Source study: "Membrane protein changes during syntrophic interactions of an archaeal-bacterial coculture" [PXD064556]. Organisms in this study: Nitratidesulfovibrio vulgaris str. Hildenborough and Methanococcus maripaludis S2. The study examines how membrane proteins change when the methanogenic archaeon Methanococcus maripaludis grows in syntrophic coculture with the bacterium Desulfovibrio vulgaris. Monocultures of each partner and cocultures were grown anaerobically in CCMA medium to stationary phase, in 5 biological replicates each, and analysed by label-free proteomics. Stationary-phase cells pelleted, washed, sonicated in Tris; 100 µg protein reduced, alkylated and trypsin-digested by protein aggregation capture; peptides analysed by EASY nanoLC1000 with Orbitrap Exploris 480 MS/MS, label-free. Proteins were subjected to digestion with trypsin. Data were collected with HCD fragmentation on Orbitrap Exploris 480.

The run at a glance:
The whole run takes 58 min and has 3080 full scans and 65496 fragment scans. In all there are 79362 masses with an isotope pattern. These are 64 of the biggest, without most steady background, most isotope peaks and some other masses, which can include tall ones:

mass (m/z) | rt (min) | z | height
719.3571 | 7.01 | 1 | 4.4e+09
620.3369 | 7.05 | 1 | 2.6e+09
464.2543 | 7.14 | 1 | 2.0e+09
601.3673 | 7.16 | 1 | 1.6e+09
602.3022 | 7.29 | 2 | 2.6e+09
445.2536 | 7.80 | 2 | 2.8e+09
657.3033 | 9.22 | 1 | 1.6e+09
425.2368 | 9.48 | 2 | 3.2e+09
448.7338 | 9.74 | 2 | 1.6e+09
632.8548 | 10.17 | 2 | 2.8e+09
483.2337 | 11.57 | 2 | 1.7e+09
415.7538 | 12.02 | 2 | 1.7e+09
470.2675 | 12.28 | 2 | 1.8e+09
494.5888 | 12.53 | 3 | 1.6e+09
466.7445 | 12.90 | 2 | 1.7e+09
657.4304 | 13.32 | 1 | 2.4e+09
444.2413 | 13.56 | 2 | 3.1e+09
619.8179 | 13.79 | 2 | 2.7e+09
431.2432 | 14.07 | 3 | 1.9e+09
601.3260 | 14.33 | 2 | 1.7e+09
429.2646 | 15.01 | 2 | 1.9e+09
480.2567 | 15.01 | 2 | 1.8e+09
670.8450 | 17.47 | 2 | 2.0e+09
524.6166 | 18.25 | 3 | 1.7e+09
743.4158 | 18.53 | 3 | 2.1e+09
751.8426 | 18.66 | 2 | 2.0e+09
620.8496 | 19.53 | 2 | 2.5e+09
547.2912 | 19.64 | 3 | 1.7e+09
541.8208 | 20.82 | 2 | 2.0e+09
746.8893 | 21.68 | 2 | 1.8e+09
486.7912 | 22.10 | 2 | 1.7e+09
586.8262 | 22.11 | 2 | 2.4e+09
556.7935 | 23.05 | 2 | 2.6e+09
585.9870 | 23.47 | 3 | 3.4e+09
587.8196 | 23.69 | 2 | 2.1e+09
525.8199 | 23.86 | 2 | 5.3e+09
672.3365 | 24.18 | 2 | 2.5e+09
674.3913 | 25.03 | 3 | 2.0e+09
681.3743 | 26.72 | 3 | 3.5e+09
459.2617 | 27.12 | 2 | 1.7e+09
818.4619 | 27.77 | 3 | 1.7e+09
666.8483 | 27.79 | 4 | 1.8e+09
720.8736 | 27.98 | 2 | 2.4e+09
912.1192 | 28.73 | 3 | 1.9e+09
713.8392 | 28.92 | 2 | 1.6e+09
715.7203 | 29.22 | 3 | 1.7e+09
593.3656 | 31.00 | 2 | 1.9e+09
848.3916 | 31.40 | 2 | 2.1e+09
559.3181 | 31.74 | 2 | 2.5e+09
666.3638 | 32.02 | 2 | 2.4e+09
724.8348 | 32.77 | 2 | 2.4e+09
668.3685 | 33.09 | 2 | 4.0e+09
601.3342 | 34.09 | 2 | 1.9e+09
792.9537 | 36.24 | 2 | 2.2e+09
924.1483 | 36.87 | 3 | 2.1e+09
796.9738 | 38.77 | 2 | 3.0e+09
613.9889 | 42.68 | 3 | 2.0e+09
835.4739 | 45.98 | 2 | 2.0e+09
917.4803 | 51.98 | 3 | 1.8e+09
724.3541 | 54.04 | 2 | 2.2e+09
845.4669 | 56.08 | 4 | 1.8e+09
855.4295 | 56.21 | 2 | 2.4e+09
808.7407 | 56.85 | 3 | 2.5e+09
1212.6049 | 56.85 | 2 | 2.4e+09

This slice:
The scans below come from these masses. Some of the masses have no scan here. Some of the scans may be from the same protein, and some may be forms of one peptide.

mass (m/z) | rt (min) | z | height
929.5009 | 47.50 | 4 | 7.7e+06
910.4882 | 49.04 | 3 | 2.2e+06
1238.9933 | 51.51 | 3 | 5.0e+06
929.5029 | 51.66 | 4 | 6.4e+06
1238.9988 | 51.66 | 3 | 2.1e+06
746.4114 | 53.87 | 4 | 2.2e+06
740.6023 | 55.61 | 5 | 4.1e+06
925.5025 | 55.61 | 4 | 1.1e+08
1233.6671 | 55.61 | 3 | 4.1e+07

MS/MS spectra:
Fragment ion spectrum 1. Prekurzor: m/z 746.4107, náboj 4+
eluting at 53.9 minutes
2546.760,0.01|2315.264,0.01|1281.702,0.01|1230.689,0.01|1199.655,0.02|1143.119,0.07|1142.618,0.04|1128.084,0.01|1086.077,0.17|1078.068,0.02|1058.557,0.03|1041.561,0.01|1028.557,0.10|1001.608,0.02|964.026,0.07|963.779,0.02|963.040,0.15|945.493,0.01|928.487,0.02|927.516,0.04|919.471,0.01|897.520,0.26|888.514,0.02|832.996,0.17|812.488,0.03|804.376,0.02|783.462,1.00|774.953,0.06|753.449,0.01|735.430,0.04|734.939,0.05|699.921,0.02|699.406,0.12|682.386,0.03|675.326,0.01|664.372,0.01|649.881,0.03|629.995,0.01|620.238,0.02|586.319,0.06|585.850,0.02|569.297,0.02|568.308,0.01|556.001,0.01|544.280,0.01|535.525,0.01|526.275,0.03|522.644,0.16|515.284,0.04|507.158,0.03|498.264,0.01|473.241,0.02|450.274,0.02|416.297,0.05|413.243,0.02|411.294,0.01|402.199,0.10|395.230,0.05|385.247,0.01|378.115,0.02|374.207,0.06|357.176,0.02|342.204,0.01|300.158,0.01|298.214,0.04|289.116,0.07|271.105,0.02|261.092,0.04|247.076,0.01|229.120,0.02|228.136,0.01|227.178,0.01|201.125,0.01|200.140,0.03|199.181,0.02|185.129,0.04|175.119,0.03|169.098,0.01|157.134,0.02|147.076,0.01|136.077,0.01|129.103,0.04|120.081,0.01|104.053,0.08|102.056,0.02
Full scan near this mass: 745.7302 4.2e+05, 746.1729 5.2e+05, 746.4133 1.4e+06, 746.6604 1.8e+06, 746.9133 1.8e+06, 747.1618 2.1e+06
Peak annotations: 175.119 -> y_1 +R, 416.297 -> y_3 +KI, 585.850 -> y_9++, 649.881 -> y_10++ +Q, 734.939 -> y_12++ +AV, 783.462 -> y_13++ +P, 522.644 -> y_13+++, 832.996 -> y_14++ +V, 897.520 -> y_15++ +E, 963.040 -> y_16++ +M, 1028.557 -> y_17++ +M, 1086.077 -> y_18++ +D, 1142.618 -> y_19++ +I, 289.116 -> b_3 +SSN, 402.199 -> b_4 +I, 515.284 -> b_5 +I, 586.319 -> b_6 +A, 699.406 -> b_7 +L, 812.488 -> b_8 +I, 927.516 -> b_9 +D, 1058.557 -> b_10 +M, 200.140 -> y_3-NH3++, 774.953 -> y_13-NH3++, 888.514 -> y_15-H2O++, 271.105 -> b_3-H2O, 568.308 -> b_6-H2O, 569.297 -> b_6-NH3, 682.386 -> b_7-NH3, 147.076 -> a_2, 374.207 -> a_4, 157.134 -> IA-CO internal, 169.098 -> PA internal, 185.129 -> IA internal, 199.181 -> II-CO internal, 201.125 -> ID-CO internal, 227.178 -> II internal, 228.136 -> NI internal, 229.120 -> ID internal, 247.076 -> DM internal, 261.092 -> ME internal, 298.214 -> IIA internal, 342.204 -> LID internal, 378.115 -> DMM internal, 413.243 -> ALID internal, 473.241 -> LIDM internal, 507.158 -> DMME internal, 102.056 -> imm. E, 104.053 -> imm. M, 1143.119 -> y_19++ iso1
Sequence: SSNIIALIDMMEVPAVQLQEIRDKIR
P(correct): 99%

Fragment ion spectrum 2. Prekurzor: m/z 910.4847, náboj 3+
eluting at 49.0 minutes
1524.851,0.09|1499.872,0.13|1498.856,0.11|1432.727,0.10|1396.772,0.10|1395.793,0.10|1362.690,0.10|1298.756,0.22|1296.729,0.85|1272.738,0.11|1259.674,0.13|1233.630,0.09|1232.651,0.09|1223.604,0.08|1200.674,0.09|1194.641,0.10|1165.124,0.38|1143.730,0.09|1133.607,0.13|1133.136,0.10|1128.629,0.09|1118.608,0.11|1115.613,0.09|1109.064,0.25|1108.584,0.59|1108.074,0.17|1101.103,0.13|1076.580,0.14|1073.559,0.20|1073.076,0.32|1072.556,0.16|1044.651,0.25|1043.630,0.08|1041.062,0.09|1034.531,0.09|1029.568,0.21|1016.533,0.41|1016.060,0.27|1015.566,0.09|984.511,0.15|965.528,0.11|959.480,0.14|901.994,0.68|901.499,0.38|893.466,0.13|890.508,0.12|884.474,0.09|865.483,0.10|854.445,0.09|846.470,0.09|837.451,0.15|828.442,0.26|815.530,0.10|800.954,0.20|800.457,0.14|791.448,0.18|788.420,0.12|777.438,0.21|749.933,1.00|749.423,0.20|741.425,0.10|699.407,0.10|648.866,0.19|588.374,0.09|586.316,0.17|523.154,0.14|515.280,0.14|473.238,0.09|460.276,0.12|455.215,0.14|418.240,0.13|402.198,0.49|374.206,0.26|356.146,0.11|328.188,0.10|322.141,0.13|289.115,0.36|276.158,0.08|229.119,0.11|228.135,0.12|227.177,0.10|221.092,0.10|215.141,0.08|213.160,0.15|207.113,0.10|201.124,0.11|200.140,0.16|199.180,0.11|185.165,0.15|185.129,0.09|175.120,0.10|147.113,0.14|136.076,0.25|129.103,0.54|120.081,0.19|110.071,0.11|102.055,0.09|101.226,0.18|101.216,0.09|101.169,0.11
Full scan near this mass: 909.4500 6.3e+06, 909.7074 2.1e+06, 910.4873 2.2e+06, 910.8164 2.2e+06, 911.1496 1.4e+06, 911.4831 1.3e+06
Against scan 1, the neutral mass is about 253.18 Da lighter. Recurring here: scan 1's b_3, b_4, b_5, b_6 and b_7. Shifted by that mass, divided by the ion's charge: scan 1's y_18++ to 959.480 (y_16++ here).
Peak annotations: 147.113 -> y_1 +K, 418.240 -> y_3 +RD, 788.420 -> y_6 +QEI, 901.499 -> y_7 +L, 1029.568 -> y_8 +Q, 1128.629 -> y_9 +V, 1296.729 -> y_11 +PA, 648.866 -> y_11++, 1395.793 -> y_12 +V, 1524.851 -> y_13 +E, 828.442 -> y_14++ +M, 959.480 -> y_16++ +DM[Oxidation], 1072.556 -> y_18++ +LI, 1108.074 -> y_19++ +A, 289.115 -> b_3 +SSN, 402.198 -> b_4 +I, 515.280 -> b_5 +I, 586.316 -> b_6 +A, 699.407 -> b_7 +L, 129.103 -> y_1-H2O, 884.474 -> y_7-NH3, 374.206 -> a_4, 523.154 -> DM[Oxidation]ME internal, 102.055 -> imm. E
Sequence: SSNIIALIDM[Oxidation]MEVPAVQLQEIRDK
P(correct): 90%
Alternatives: SSNIIALIDMM[Oxidation]EVPAVQLQEIRDK 5%

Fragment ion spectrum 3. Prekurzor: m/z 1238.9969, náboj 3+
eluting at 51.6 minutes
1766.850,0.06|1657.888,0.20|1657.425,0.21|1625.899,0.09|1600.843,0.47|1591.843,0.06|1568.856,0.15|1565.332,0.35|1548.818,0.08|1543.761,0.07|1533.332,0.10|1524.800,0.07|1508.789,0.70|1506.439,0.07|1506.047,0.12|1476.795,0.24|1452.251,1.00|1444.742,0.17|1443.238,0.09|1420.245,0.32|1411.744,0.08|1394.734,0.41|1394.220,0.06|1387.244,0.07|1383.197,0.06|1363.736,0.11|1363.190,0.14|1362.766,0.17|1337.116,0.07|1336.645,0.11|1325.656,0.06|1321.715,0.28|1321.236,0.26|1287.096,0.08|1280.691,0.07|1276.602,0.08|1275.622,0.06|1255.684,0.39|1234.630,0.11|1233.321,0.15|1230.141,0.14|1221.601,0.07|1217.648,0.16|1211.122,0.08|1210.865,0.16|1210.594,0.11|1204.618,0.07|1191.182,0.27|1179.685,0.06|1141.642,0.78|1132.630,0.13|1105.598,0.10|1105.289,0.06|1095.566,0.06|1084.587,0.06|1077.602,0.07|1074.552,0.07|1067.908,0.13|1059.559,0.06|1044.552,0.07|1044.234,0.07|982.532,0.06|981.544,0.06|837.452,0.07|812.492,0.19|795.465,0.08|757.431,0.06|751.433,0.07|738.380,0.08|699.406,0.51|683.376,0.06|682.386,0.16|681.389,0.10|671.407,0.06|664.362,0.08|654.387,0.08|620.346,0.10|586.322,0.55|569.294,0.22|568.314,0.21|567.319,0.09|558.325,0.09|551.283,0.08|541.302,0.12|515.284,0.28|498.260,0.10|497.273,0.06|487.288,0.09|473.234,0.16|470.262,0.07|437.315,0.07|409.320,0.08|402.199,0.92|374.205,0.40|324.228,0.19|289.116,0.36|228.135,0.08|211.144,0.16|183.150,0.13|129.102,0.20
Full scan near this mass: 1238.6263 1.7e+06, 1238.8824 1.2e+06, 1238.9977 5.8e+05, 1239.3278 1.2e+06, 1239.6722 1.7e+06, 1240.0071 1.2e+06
Compared with scan 2, this peptide measures about 985.54 Da heavier. Recurring here: scan 2's b_3, b_4, b_5, b_6 and b_7. Moved by the same mass, divided by the ion's charge: scan 2's y_11++ to 1141.642 (y_19++ here), y_16++ to 1452.251 (y_24++ here), y_18++ to 1565.332 (y_26++ here), y_19++ to 1600.843 (y_27++ here).
Peak annotations: 620.346 -> y_5, 1141.642 -> y_19++, 1191.182 -> y_20++ +V, 1255.684 -> y_21++ +E, 1394.734 -> y_23++ +M[Oxidation]M, 1452.251 -> y_24++ +D, 1508.789 -> y_25++ +I, 1565.332 -> y_26++ +L, 1600.843 -> y_27++ +A, 289.116 -> b_3 +SSN, 402.199 -> b_4 +I, 515.284 -> b_5 +I, 586.322 -> b_6 +A, 699.406 -> b_7 +L, 812.492 -> b_8 +I, 1074.552 -> b_10 +DM[Oxidation], 129.102 -> y_1-H2O, 558.325 -> y_9-NH3++, 1420.245 -> y_24-CH4SO++, 1443.238 -> y_24-H2O++, 1476.795 -> y_25-CH4SO++, 1533.332 -> y_26-CH4SO++, 1568.856 -> y_27-CH4SO++, 1591.843 -> y_27-H2O++, 497.273 -> b_5-H2O, 498.260 -> b_5-NH3, 568.314 -> b_6-H2O, 569.294 -> b_6-NH3, 681.389 -> b_7-H2O, 682.386 -> b_7-NH3, 795.465 -> b_8-NH3, 374.205 -> a_4, 487.288 -> a_5, 671.407 -> a_7, 1233.321 -> p-NH3+++, 228.135 -> NI internal
Sequence: SSNIIALIDM[Oxidation]MEVPAVQLQEIRDKIRDQMTLK
P(correct): 85%
Alternatives: SSNIIALIDMM[Oxidation]EVPAVQLQEIRDKIRDQMTLK 5%

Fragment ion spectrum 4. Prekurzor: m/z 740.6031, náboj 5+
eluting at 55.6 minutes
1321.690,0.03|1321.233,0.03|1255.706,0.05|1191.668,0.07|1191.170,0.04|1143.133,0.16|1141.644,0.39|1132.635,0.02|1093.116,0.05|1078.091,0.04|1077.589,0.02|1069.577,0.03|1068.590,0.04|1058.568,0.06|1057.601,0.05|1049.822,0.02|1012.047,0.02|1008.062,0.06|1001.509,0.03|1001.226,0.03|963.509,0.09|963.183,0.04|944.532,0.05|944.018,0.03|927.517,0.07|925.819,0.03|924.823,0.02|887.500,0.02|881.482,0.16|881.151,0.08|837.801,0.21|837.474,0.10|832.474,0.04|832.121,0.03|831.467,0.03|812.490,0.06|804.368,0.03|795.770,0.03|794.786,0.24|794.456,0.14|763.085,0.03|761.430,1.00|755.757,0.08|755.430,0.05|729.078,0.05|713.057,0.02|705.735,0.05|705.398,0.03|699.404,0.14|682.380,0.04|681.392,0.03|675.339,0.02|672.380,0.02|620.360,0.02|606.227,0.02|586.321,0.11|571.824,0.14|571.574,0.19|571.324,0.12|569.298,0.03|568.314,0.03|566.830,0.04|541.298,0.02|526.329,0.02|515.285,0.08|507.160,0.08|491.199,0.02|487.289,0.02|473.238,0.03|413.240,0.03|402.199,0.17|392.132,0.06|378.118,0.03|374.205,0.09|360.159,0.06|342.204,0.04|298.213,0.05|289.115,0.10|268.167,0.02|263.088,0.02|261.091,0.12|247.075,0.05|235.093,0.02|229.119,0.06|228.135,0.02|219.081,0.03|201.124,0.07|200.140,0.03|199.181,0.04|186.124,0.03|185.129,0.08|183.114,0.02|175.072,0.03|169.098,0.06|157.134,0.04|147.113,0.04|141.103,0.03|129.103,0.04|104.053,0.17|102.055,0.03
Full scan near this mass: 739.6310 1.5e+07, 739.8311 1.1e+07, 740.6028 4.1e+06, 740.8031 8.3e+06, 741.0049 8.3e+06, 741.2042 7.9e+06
Compared with scan 3, the neutral mass is about 15.99 Da lighter. Recurring here: that scan's b_4, b_5, b_6, b_7, b_8, y_19++, y_20++ and y_21++. Shifted by that mass: that scan's b_10 to 1058.568.
Peak annotations: 147.113 -> y_1 +K, 1132.635 -> y_9, 566.830 -> y_9++, 887.500 -> y_14++, 944.018 -> y_15++ +L, 1008.062 -> y_16++ +Q, 672.380 -> y_16+++, 1057.601 -> y_17++ +V, 705.398 -> y_17+++, 1093.116 -> y_18++ +A, 729.078 -> y_18+++, 1141.644 -> y_19++ +P, 761.430 -> y_19+++, 1191.170 -> y_20++ +V, 794.456 -> y_20+++, 1255.706 -> y_21++ +E, 837.474 -> y_21+++, 1321.233 -> y_22++ +M, 881.151 -> y_22+++, 924.823 -> y_23+++ +M, 963.183 -> y_24+++ +D, 175.072 -> b_2 +SS, 289.115 -> b_3 +N, 402.199 -> b_4 +I, 515.285 -> b_5 +I, 586.321 -> b_6 +A, 699.404 -> b_7 +L, 812.490 -> b_8 +I, 927.517 -> b_9 +D, 1058.568 -> b_10 +M, 129.103 -> y_1-H2O, 568.314 -> b_6-H2O, 569.298 -> b_6-NH3, 681.392 -> b_7-H2O, 682.380 -> b_7-NH3, 374.205 -> a_4, 487.289 -> a_5, 141.103 -> PA-CO internal, 157.134 -> IA-CO internal, 169.098 -> PA internal, 185.129 -> IA internal, 200.140 -> NI-CO internal, 201.124 -> ID-CO internal, 219.081 -> DM-CO internal, 228.135 -> NI internal, 229.119 -> ID internal, 235.093 -> MM-CO internal, 247.075 -> DM internal, 261.091 -> ME internal, 263.088 -> MM internal, 268.167 -> VPA internal, 298.213 -> IIA internal, 342.204 -> LID internal, 360.159 -> IDM internal, 378.118 -> DMM internal, 392.132 -> MME internal, 413.240 -> ALID internal, 491.199 -> IDMM internal, 507.160 -> DMME internal, 102.055 -> imm. E, 104.053 -> imm. M, 705.735 -> y_17+++ iso1, 794.786 -> y_20+++ iso1, 881.482 -> y_22+++ iso1, 963.509 -> y_24+++ iso1, 1191.668 -> y_20++ iso1
Sequence: SSNIIALIDMMEVPAVQLQEIRDKIRDQMTLK
P(correct): 99%

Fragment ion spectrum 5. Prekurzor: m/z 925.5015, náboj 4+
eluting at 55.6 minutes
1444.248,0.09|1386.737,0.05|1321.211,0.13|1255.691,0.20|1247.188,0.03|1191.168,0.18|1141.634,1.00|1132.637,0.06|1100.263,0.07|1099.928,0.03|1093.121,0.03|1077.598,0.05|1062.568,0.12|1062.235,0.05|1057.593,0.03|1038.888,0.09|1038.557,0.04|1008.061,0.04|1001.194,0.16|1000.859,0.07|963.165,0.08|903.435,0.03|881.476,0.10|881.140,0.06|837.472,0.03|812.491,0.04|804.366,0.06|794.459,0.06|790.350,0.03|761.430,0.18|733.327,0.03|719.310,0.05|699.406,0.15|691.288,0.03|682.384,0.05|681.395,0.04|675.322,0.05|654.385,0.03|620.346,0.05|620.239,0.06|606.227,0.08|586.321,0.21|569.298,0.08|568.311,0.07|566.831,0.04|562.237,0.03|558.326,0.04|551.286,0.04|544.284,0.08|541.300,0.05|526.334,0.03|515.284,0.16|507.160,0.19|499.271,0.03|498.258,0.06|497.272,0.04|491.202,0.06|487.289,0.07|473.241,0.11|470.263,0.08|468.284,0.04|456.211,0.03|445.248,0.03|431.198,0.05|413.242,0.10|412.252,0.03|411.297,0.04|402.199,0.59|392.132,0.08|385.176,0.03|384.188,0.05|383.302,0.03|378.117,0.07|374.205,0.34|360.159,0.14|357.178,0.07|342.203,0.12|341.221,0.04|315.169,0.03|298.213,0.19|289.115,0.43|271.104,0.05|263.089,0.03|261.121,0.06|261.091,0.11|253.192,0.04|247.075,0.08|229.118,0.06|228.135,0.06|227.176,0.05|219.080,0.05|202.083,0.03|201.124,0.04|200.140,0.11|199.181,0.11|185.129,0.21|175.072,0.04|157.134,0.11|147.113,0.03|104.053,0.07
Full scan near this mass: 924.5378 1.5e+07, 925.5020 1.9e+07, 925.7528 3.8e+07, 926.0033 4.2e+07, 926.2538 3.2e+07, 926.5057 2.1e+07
Same neutral mass as scan 4, at another charge and at about the same time. Recurring here: scan 4's y_19+++, y_20++, y_20+++, y_21++, y_21+++, y_22++, y_22+++ and y_24+++.
Peak annotations: 147.113 -> y_1 +K, 620.346 -> y_5, 566.831 -> y_9++, 1008.061 -> y_16++, 1057.593 -> y_17++ +V, 1093.121 -> y_18++ +A, 1141.634 -> y_19++ +P, 761.430 -> y_19+++, 1191.168 -> y_20++ +V, 794.459 -> y_20+++, 1255.691 -> y_21++ +E, 837.472 -> y_21+++, 1321.211 -> y_22++ +M, 881.140 -> y_22+++, 1386.737 -> y_23++ +M, 1444.248 -> y_24++ +D, 963.165 -> y_24+++, 1000.859 -> y_25+++ +I, 1038.557 -> y_26+++ +L, 1062.235 -> y_27+++ +A, 1099.928 -> y_28+++ +I, 175.072 -> b_2 +SS, 289.115 -> b_3 +N, 402.199 -> b_4 +I, 515.284 -> b_5 +I, 586.321 -> b_6 +A, 699.406 -> b_7 +L, 812.491 -> b_8 +I, 1247.188 -> y_21-NH3++, 271.104 -> b_3-H2O, 384.188 -> b_4-H2O, 385.176 -> b_4-NH3, 497.272 -> b_5-H2O, 498.258 -> b_5-NH3, 568.311 -> b_6-H2O, 569.298 -> b_6-NH3, 681.395 -> b_7-H2O, 682.384 -> b_7-NH3, 261.121 -> a_3, 374.205 -> a_4, 487.289 -> a_5, 558.326 -> a_6, 157.134 -> IA-CO internal, 185.129 -> IA internal, 199.181 -> II-CO internal, 200.140 -> NI-CO internal, 201.124 -> ID-CO internal, 202.083 -> SN internal, 219.080 -> DM-CO internal, 227.176 -> II internal, 228.135 -> NI internal, 229.118 -> ID internal, 247.075 -> DM internal, 261.091 -> ME internal, 263.089 -> MM internal, 298.213 -> IIA internal, 315.169 -> SNI internal, 341.221 -> NII internal, 342.203 -> LID internal, 360.159 -> IDM internal, 378.117 -> DMM internal, 392.132 -> MME internal, 411.297 -> IIAL internal, 413.242 -> ALID internal, 473.241 -> LIDM internal, 491.202 -> IDMM internal, 507.160 -> DMME internal, 104.053 -> imm. M, 881.476 -> y_22+++ iso1, 1001.194 -> y_25+++ iso1, 1038.888 -> y_26+++ iso1, 1062.568 -> y_27+++ iso1, 1100.263 -> y_28+++ iso1
Sequence: SSNIIALIDMMEVPAVQLQEIRDKIRDQMTLK
P(correct): 99%

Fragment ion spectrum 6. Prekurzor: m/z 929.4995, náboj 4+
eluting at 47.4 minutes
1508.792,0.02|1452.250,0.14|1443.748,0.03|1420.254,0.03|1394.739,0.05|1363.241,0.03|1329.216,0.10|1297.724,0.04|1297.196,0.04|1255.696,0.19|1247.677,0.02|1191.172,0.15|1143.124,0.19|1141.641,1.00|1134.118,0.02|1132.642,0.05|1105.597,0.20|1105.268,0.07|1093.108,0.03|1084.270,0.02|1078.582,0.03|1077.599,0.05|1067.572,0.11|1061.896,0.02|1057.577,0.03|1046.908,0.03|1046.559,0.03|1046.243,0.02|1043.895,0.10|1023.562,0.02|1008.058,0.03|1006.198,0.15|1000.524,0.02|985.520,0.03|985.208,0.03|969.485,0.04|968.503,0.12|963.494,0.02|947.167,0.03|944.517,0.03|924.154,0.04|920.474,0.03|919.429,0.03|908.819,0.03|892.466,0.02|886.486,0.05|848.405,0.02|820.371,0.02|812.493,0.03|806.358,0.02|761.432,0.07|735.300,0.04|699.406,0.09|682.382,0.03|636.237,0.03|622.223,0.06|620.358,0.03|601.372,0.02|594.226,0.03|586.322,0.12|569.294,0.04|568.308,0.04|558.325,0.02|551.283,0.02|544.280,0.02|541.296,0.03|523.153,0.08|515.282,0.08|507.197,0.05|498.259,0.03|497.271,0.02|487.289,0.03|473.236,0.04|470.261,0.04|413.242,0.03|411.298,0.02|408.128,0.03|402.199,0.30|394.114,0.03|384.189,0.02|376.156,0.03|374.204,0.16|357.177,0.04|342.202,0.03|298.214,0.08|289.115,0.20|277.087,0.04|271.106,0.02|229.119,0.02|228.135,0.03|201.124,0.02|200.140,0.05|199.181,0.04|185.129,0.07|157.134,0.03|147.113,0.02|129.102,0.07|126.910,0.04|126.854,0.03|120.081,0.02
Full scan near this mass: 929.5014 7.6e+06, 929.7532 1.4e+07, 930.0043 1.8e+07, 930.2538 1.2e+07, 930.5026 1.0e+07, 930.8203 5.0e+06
Same neutral mass as scan 3, in a different charge state, but 4 min earlier. A modification may sit on another residue here, which would move the fragments between the two sites. The peaks in common include scan 3's b_7, b_8, y_19++, y_20++, y_21++, y_23++, y_24++ and y_25++.
Peak annotations: 147.113 -> y_1 +K, 1132.642 -> y_9, 1247.677 -> y_10 +D, 1008.058 -> y_16++, 1093.108 -> y_18++ +AV, 1141.641 -> y_19++ +P, 761.432 -> y_19+++, 1191.172 -> y_20++ +V, 1255.696 -> y_21++ +E, 1329.216 -> y_22++ +M[Oxidation], 886.486 -> y_22+++, 1394.739 -> y_23++ +M, 1452.250 -> y_24++ +D, 968.503 -> y_24+++, 1508.792 -> y_25++ +I, 1006.198 -> y_25+++, 1043.895 -> y_26+++ +L, 1067.572 -> y_27+++ +A, 1105.268 -> y_28+++ +I, 289.115 -> b_3 +SSN, 402.199 -> b_4 +I, 515.282 -> b_5 +I, 586.322 -> b_6 +A, 699.406 -> b_7 +L, 812.493 -> b_8 +I, 129.102 -> y_1-H2O, 558.325 -> y_9-NH3++, 1420.254 -> y_24-CH4SO++, 1443.748 -> y_24-NH3++, 271.106 -> b_3-H2O, 384.189 -> b_4-H2O, 497.271 -> b_5-H2O, 498.259 -> b_5-NH3, 568.308 -> b_6-H2O, 569.294 -> b_6-NH3, 682.382 -> b_7-NH3, 374.204 -> a_4, 487.289 -> a_5, 157.134 -> IA-CO internal, 185.129 -> IA internal, 200.140 -> NI-CO internal, 201.124 -> ID-CO internal, 228.135 -> NI internal, 229.119 -> ID internal, 277.087 -> M[Oxidation]E internal, 298.214 -> IIA internal, 342.202 -> LID internal, 376.156 -> M[Oxidation]EV internal, 394.114 -> DMM[Oxidation] internal, 408.128 -> MM[Oxidation]E internal, 411.298 -> IIAL internal, 413.242 -> ALID internal, 507.197 -> IDMM[Oxidation] internal, 523.153 -> DMM[Oxidation]E internal, 1105.597 -> y_28+++ iso1
Sequence: SSNIIALIDMM[Oxidation]EVPAVQLQEIRDKIRDQMTLK
P(correct): 90%
Alternatives: SSNIIALIDM[Oxidation]MEVPAVQLQEIRDKIRDQMTLK 10%

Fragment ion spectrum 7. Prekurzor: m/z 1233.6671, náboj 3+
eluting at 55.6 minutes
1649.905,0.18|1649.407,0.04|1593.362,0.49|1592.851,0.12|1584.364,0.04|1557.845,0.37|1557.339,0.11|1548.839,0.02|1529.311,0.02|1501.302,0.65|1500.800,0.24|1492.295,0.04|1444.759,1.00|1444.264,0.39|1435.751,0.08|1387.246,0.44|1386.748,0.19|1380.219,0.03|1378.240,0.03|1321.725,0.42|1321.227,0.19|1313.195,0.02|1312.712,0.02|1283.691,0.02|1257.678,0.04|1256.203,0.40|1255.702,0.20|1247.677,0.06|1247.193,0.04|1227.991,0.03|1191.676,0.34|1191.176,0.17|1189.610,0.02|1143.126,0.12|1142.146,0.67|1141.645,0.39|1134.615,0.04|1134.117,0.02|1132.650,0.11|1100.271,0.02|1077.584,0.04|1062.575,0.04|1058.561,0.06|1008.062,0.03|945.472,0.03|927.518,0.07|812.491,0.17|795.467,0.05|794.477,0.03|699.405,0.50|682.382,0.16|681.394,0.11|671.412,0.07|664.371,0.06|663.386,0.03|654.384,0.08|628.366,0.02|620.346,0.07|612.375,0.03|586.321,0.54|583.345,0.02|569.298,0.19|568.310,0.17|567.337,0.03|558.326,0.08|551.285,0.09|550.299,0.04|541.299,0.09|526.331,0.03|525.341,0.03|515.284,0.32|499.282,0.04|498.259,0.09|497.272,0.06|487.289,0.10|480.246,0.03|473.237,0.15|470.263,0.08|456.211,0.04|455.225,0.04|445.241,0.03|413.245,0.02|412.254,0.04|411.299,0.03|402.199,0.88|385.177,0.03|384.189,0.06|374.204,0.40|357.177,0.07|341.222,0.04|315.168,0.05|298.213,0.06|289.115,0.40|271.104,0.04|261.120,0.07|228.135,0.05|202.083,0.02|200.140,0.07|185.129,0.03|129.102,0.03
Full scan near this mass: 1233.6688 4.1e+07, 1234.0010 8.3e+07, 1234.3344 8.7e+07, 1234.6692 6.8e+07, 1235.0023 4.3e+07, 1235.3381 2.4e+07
Same neutral mass as scan 4, in a different charge state and at about the same time. The peaks in common include that scan's b_9, b_10, y_9, y_16++, y_19++, y_20++, y_21++ and y_22++.
Peak annotations: 620.346 -> y_5, 1132.650 -> y_9, 1247.677 -> y_10 +D, 1008.062 -> y_16++, 1141.645 -> y_19++ +PAV, 1191.176 -> y_20++ +V, 1255.702 -> y_21++ +E, 1321.227 -> y_22++ +M, 1386.748 -> y_23++ +M, 1444.264 -> y_24++ +D, 1500.800 -> y_25++ +I, 1557.339 -> y_26++ +L, 1592.851 -> y_27++ +A, 1649.407 -> y_28++ +I, 289.115 -> b_3 +SSN, 402.199 -> b_4 +I, 515.284 -> b_5 +I, 586.321 -> b_6 +A, 699.405 -> b_7 +L, 812.491 -> b_8 +I, 927.518 -> b_9 +D, 1058.561 -> b_10 +M, 1189.610 -> b_11 +M, 129.102 -> y_1-H2O, 558.326 -> y_9-NH3++, 1247.193 -> y_21-NH3++, 1312.712 -> y_22-NH3++, 1378.240 -> y_23-NH3++, 1435.751 -> y_24-NH3++, 1492.295 -> y_25-NH3++, 1548.839 -> y_26-NH3++, 1584.364 -> y_27-NH3++, 271.104 -> b_3-H2O, 384.189 -> b_4-H2O, 385.177 -> b_4-NH3, 497.272 -> b_5-H2O, 498.259 -> b_5-NH3, 568.310 -> b_6-H2O, 569.298 -> b_6-NH3, 681.394 -> b_7-H2O, 682.382 -> b_7-NH3, 794.477 -> b_8-H2O, 795.467 -> b_8-NH3, 261.120 -> a_3, 374.204 -> a_4, 487.289 -> a_5, 671.412 -> a_7, 1227.991 -> p-NH3+++, 185.129 -> IA internal, 200.140 -> NI-CO internal, 202.083 -> SN internal, 228.135 -> NI internal, 298.213 -> IIA internal, 315.168 -> SNI internal, 341.222 -> NII internal, 411.299 -> IIAL internal, 412.254 -> NIIA internal, 413.245 -> ALID internal, 1142.146 -> y_19++ iso1, 1191.676 -> y_20++ iso1, 1256.203 -> y_21++ iso1, 1321.725 -> y_22++ iso1, 1387.246 -> y_23++ iso1, 1444.759 -> y_24++ iso1, 1501.302 -> y_25++ iso1, 1557.845 -> y_26++ iso1
Sequence: SSNIIALIDMMEVPAVQLQEIRDKIRDQMTLK
P(correct): 90%

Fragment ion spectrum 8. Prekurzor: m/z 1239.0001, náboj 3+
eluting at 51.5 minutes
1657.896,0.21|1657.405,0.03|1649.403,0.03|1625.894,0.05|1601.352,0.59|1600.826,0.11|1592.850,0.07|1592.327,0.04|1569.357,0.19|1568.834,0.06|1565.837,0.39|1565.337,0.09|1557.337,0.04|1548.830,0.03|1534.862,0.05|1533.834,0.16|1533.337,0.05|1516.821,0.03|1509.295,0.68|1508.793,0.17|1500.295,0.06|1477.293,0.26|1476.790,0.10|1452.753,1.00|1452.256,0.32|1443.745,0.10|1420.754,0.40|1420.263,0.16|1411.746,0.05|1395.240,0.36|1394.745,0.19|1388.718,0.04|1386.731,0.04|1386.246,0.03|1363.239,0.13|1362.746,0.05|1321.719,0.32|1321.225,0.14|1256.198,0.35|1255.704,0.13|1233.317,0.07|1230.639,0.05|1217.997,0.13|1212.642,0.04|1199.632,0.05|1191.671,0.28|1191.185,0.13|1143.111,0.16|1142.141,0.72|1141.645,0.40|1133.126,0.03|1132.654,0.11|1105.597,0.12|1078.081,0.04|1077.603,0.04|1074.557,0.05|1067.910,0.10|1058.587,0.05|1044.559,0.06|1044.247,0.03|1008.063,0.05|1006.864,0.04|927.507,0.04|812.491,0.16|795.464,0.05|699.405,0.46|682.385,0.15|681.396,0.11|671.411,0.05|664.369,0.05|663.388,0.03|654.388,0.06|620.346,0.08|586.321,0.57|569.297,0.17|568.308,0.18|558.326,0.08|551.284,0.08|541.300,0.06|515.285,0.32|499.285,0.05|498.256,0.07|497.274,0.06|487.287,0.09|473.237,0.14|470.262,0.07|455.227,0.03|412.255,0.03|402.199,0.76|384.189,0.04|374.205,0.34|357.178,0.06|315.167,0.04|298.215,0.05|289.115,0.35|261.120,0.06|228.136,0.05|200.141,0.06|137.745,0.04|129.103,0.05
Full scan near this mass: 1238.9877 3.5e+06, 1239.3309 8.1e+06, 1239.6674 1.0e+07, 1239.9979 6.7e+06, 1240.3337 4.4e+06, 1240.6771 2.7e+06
The same neutral mass as scan 6, at another charge, but 4 min later. A modification may sit on another residue here, which would move the fragments between the two sites. The peaks in common include scan 6's y_9, y_16++, y_19++, y_20++, y_21++, y_23++, y_24++ and y_25++.
Peak annotations: 620.346 -> y_5, 1132.654 -> y_9, 1008.063 -> y_16++, 1141.645 -> y_19++ +PAV, 1191.185 -> y_20++ +V, 1255.704 -> y_21++ +E, 1321.225 -> y_22++ +M, 1394.745 -> y_23++ +M[Oxidation], 1452.256 -> y_24++ +D, 1508.793 -> y_25++ +I, 1565.337 -> y_26++ +L, 1600.826 -> y_27++ +A, 1657.405 -> y_28++ +I, 289.115 -> b_3 +SSN, 402.199 -> b_4 +I, 515.285 -> b_5 +I, 586.321 -> b_6 +A, 699.405 -> b_7 +L, 812.491 -> b_8 +I, 927.507 -> b_9 +D, 1074.557 -> b_10 +M[Oxidation], 129.103 -> y_1-H2O, 558.326 -> y_9-NH3++, 1230.639 -> y_10-NH3, 1133.126 -> y_19-NH3++, 1362.746 -> y_23-CH4SO++, 1386.246 -> y_23-NH3++, 1443.745 -> y_24-NH3++, 1476.790 -> y_25-CH4SO++, 1500.295 -> y_25-NH3++, 1533.337 -> y_26-CH4SO++, 1592.327 -> y_27-NH3++, 384.189 -> b_4-H2O, 497.274 -> b_5-H2O, 498.256 -> b_5-NH3, 568.308 -> b_6-H2O, 569.297 -> b_6-NH3, 681.396 -> b_7-H2O, 682.385 -> b_7-NH3, 795.464 -> b_8-NH3, 261.120 -> a_3, 374.205 -> a_4, 487.287 -> a_5, 671.411 -> a_7, 1233.317 -> p-NH3+++, 298.215 -> IIA internal, 315.167 -> SNI internal, 412.255 -> NIIA internal, 1142.141 -> y_19++ iso1, 1256.198 -> y_21++ iso1, 1321.719 -> y_22++ iso1, 1363.239 -> y_23-CH4SO++ iso1, 1395.240 -> y_23++ iso1, 1452.753 -> y_24++ iso1, 1477.293 -> y_25-CH4SO++ iso1, 1533.834 -> y_26-CH4SO++ iso1
Sequence: SSNIIALIDM[Oxidation]MEVPAVQLQEIRDKIRDQMTLK
P(correct): 90%

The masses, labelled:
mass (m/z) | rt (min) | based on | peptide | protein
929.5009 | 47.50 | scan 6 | SSNIIALIDMM[Oxidation]EVPAVQLQEIRDKIRDQMTLK (site uncertain) | rpl10
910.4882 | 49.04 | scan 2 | SSNIIALIDM[Oxidation]MEVPAVQLQEIRDK (site uncertain) | rpl10
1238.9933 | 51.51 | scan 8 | SSNIIALIDM[Oxidation]MEVPAVQLQEIRDKIRDQMTLK | rpl10
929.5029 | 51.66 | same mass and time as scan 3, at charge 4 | SSNIIALIDM[Oxidation]MEVPAVQLQEIRDKIRDQMTLK (site uncertain) | rpl10
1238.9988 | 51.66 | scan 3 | SSNIIALIDM[Oxidation]MEVPAVQLQEIRDKIRDQMTLK (site uncertain) | rpl10
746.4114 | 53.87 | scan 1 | SSNIIALIDMMEVPAVQLQEIRDKIR | rpl10
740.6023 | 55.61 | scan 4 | SSNIIALIDMMEVPAVQLQEIRDKIRDQMTLK | rpl10
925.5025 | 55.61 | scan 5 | SSNIIALIDMMEVPAVQLQEIRDKIRDQMTLK | rpl10
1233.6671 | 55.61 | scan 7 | SSNIIALIDMMEVPAVQLQEIRDKIRDQMTLK | rpl10

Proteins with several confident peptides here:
- Scans 1, 2, 3, 4, 5, 6, 7 and 8: 3 peptides of Large ribosomal subunit protein uL10 (rpl10, Q6M0L1). These scans cover residues 27-58 of its 335 residues.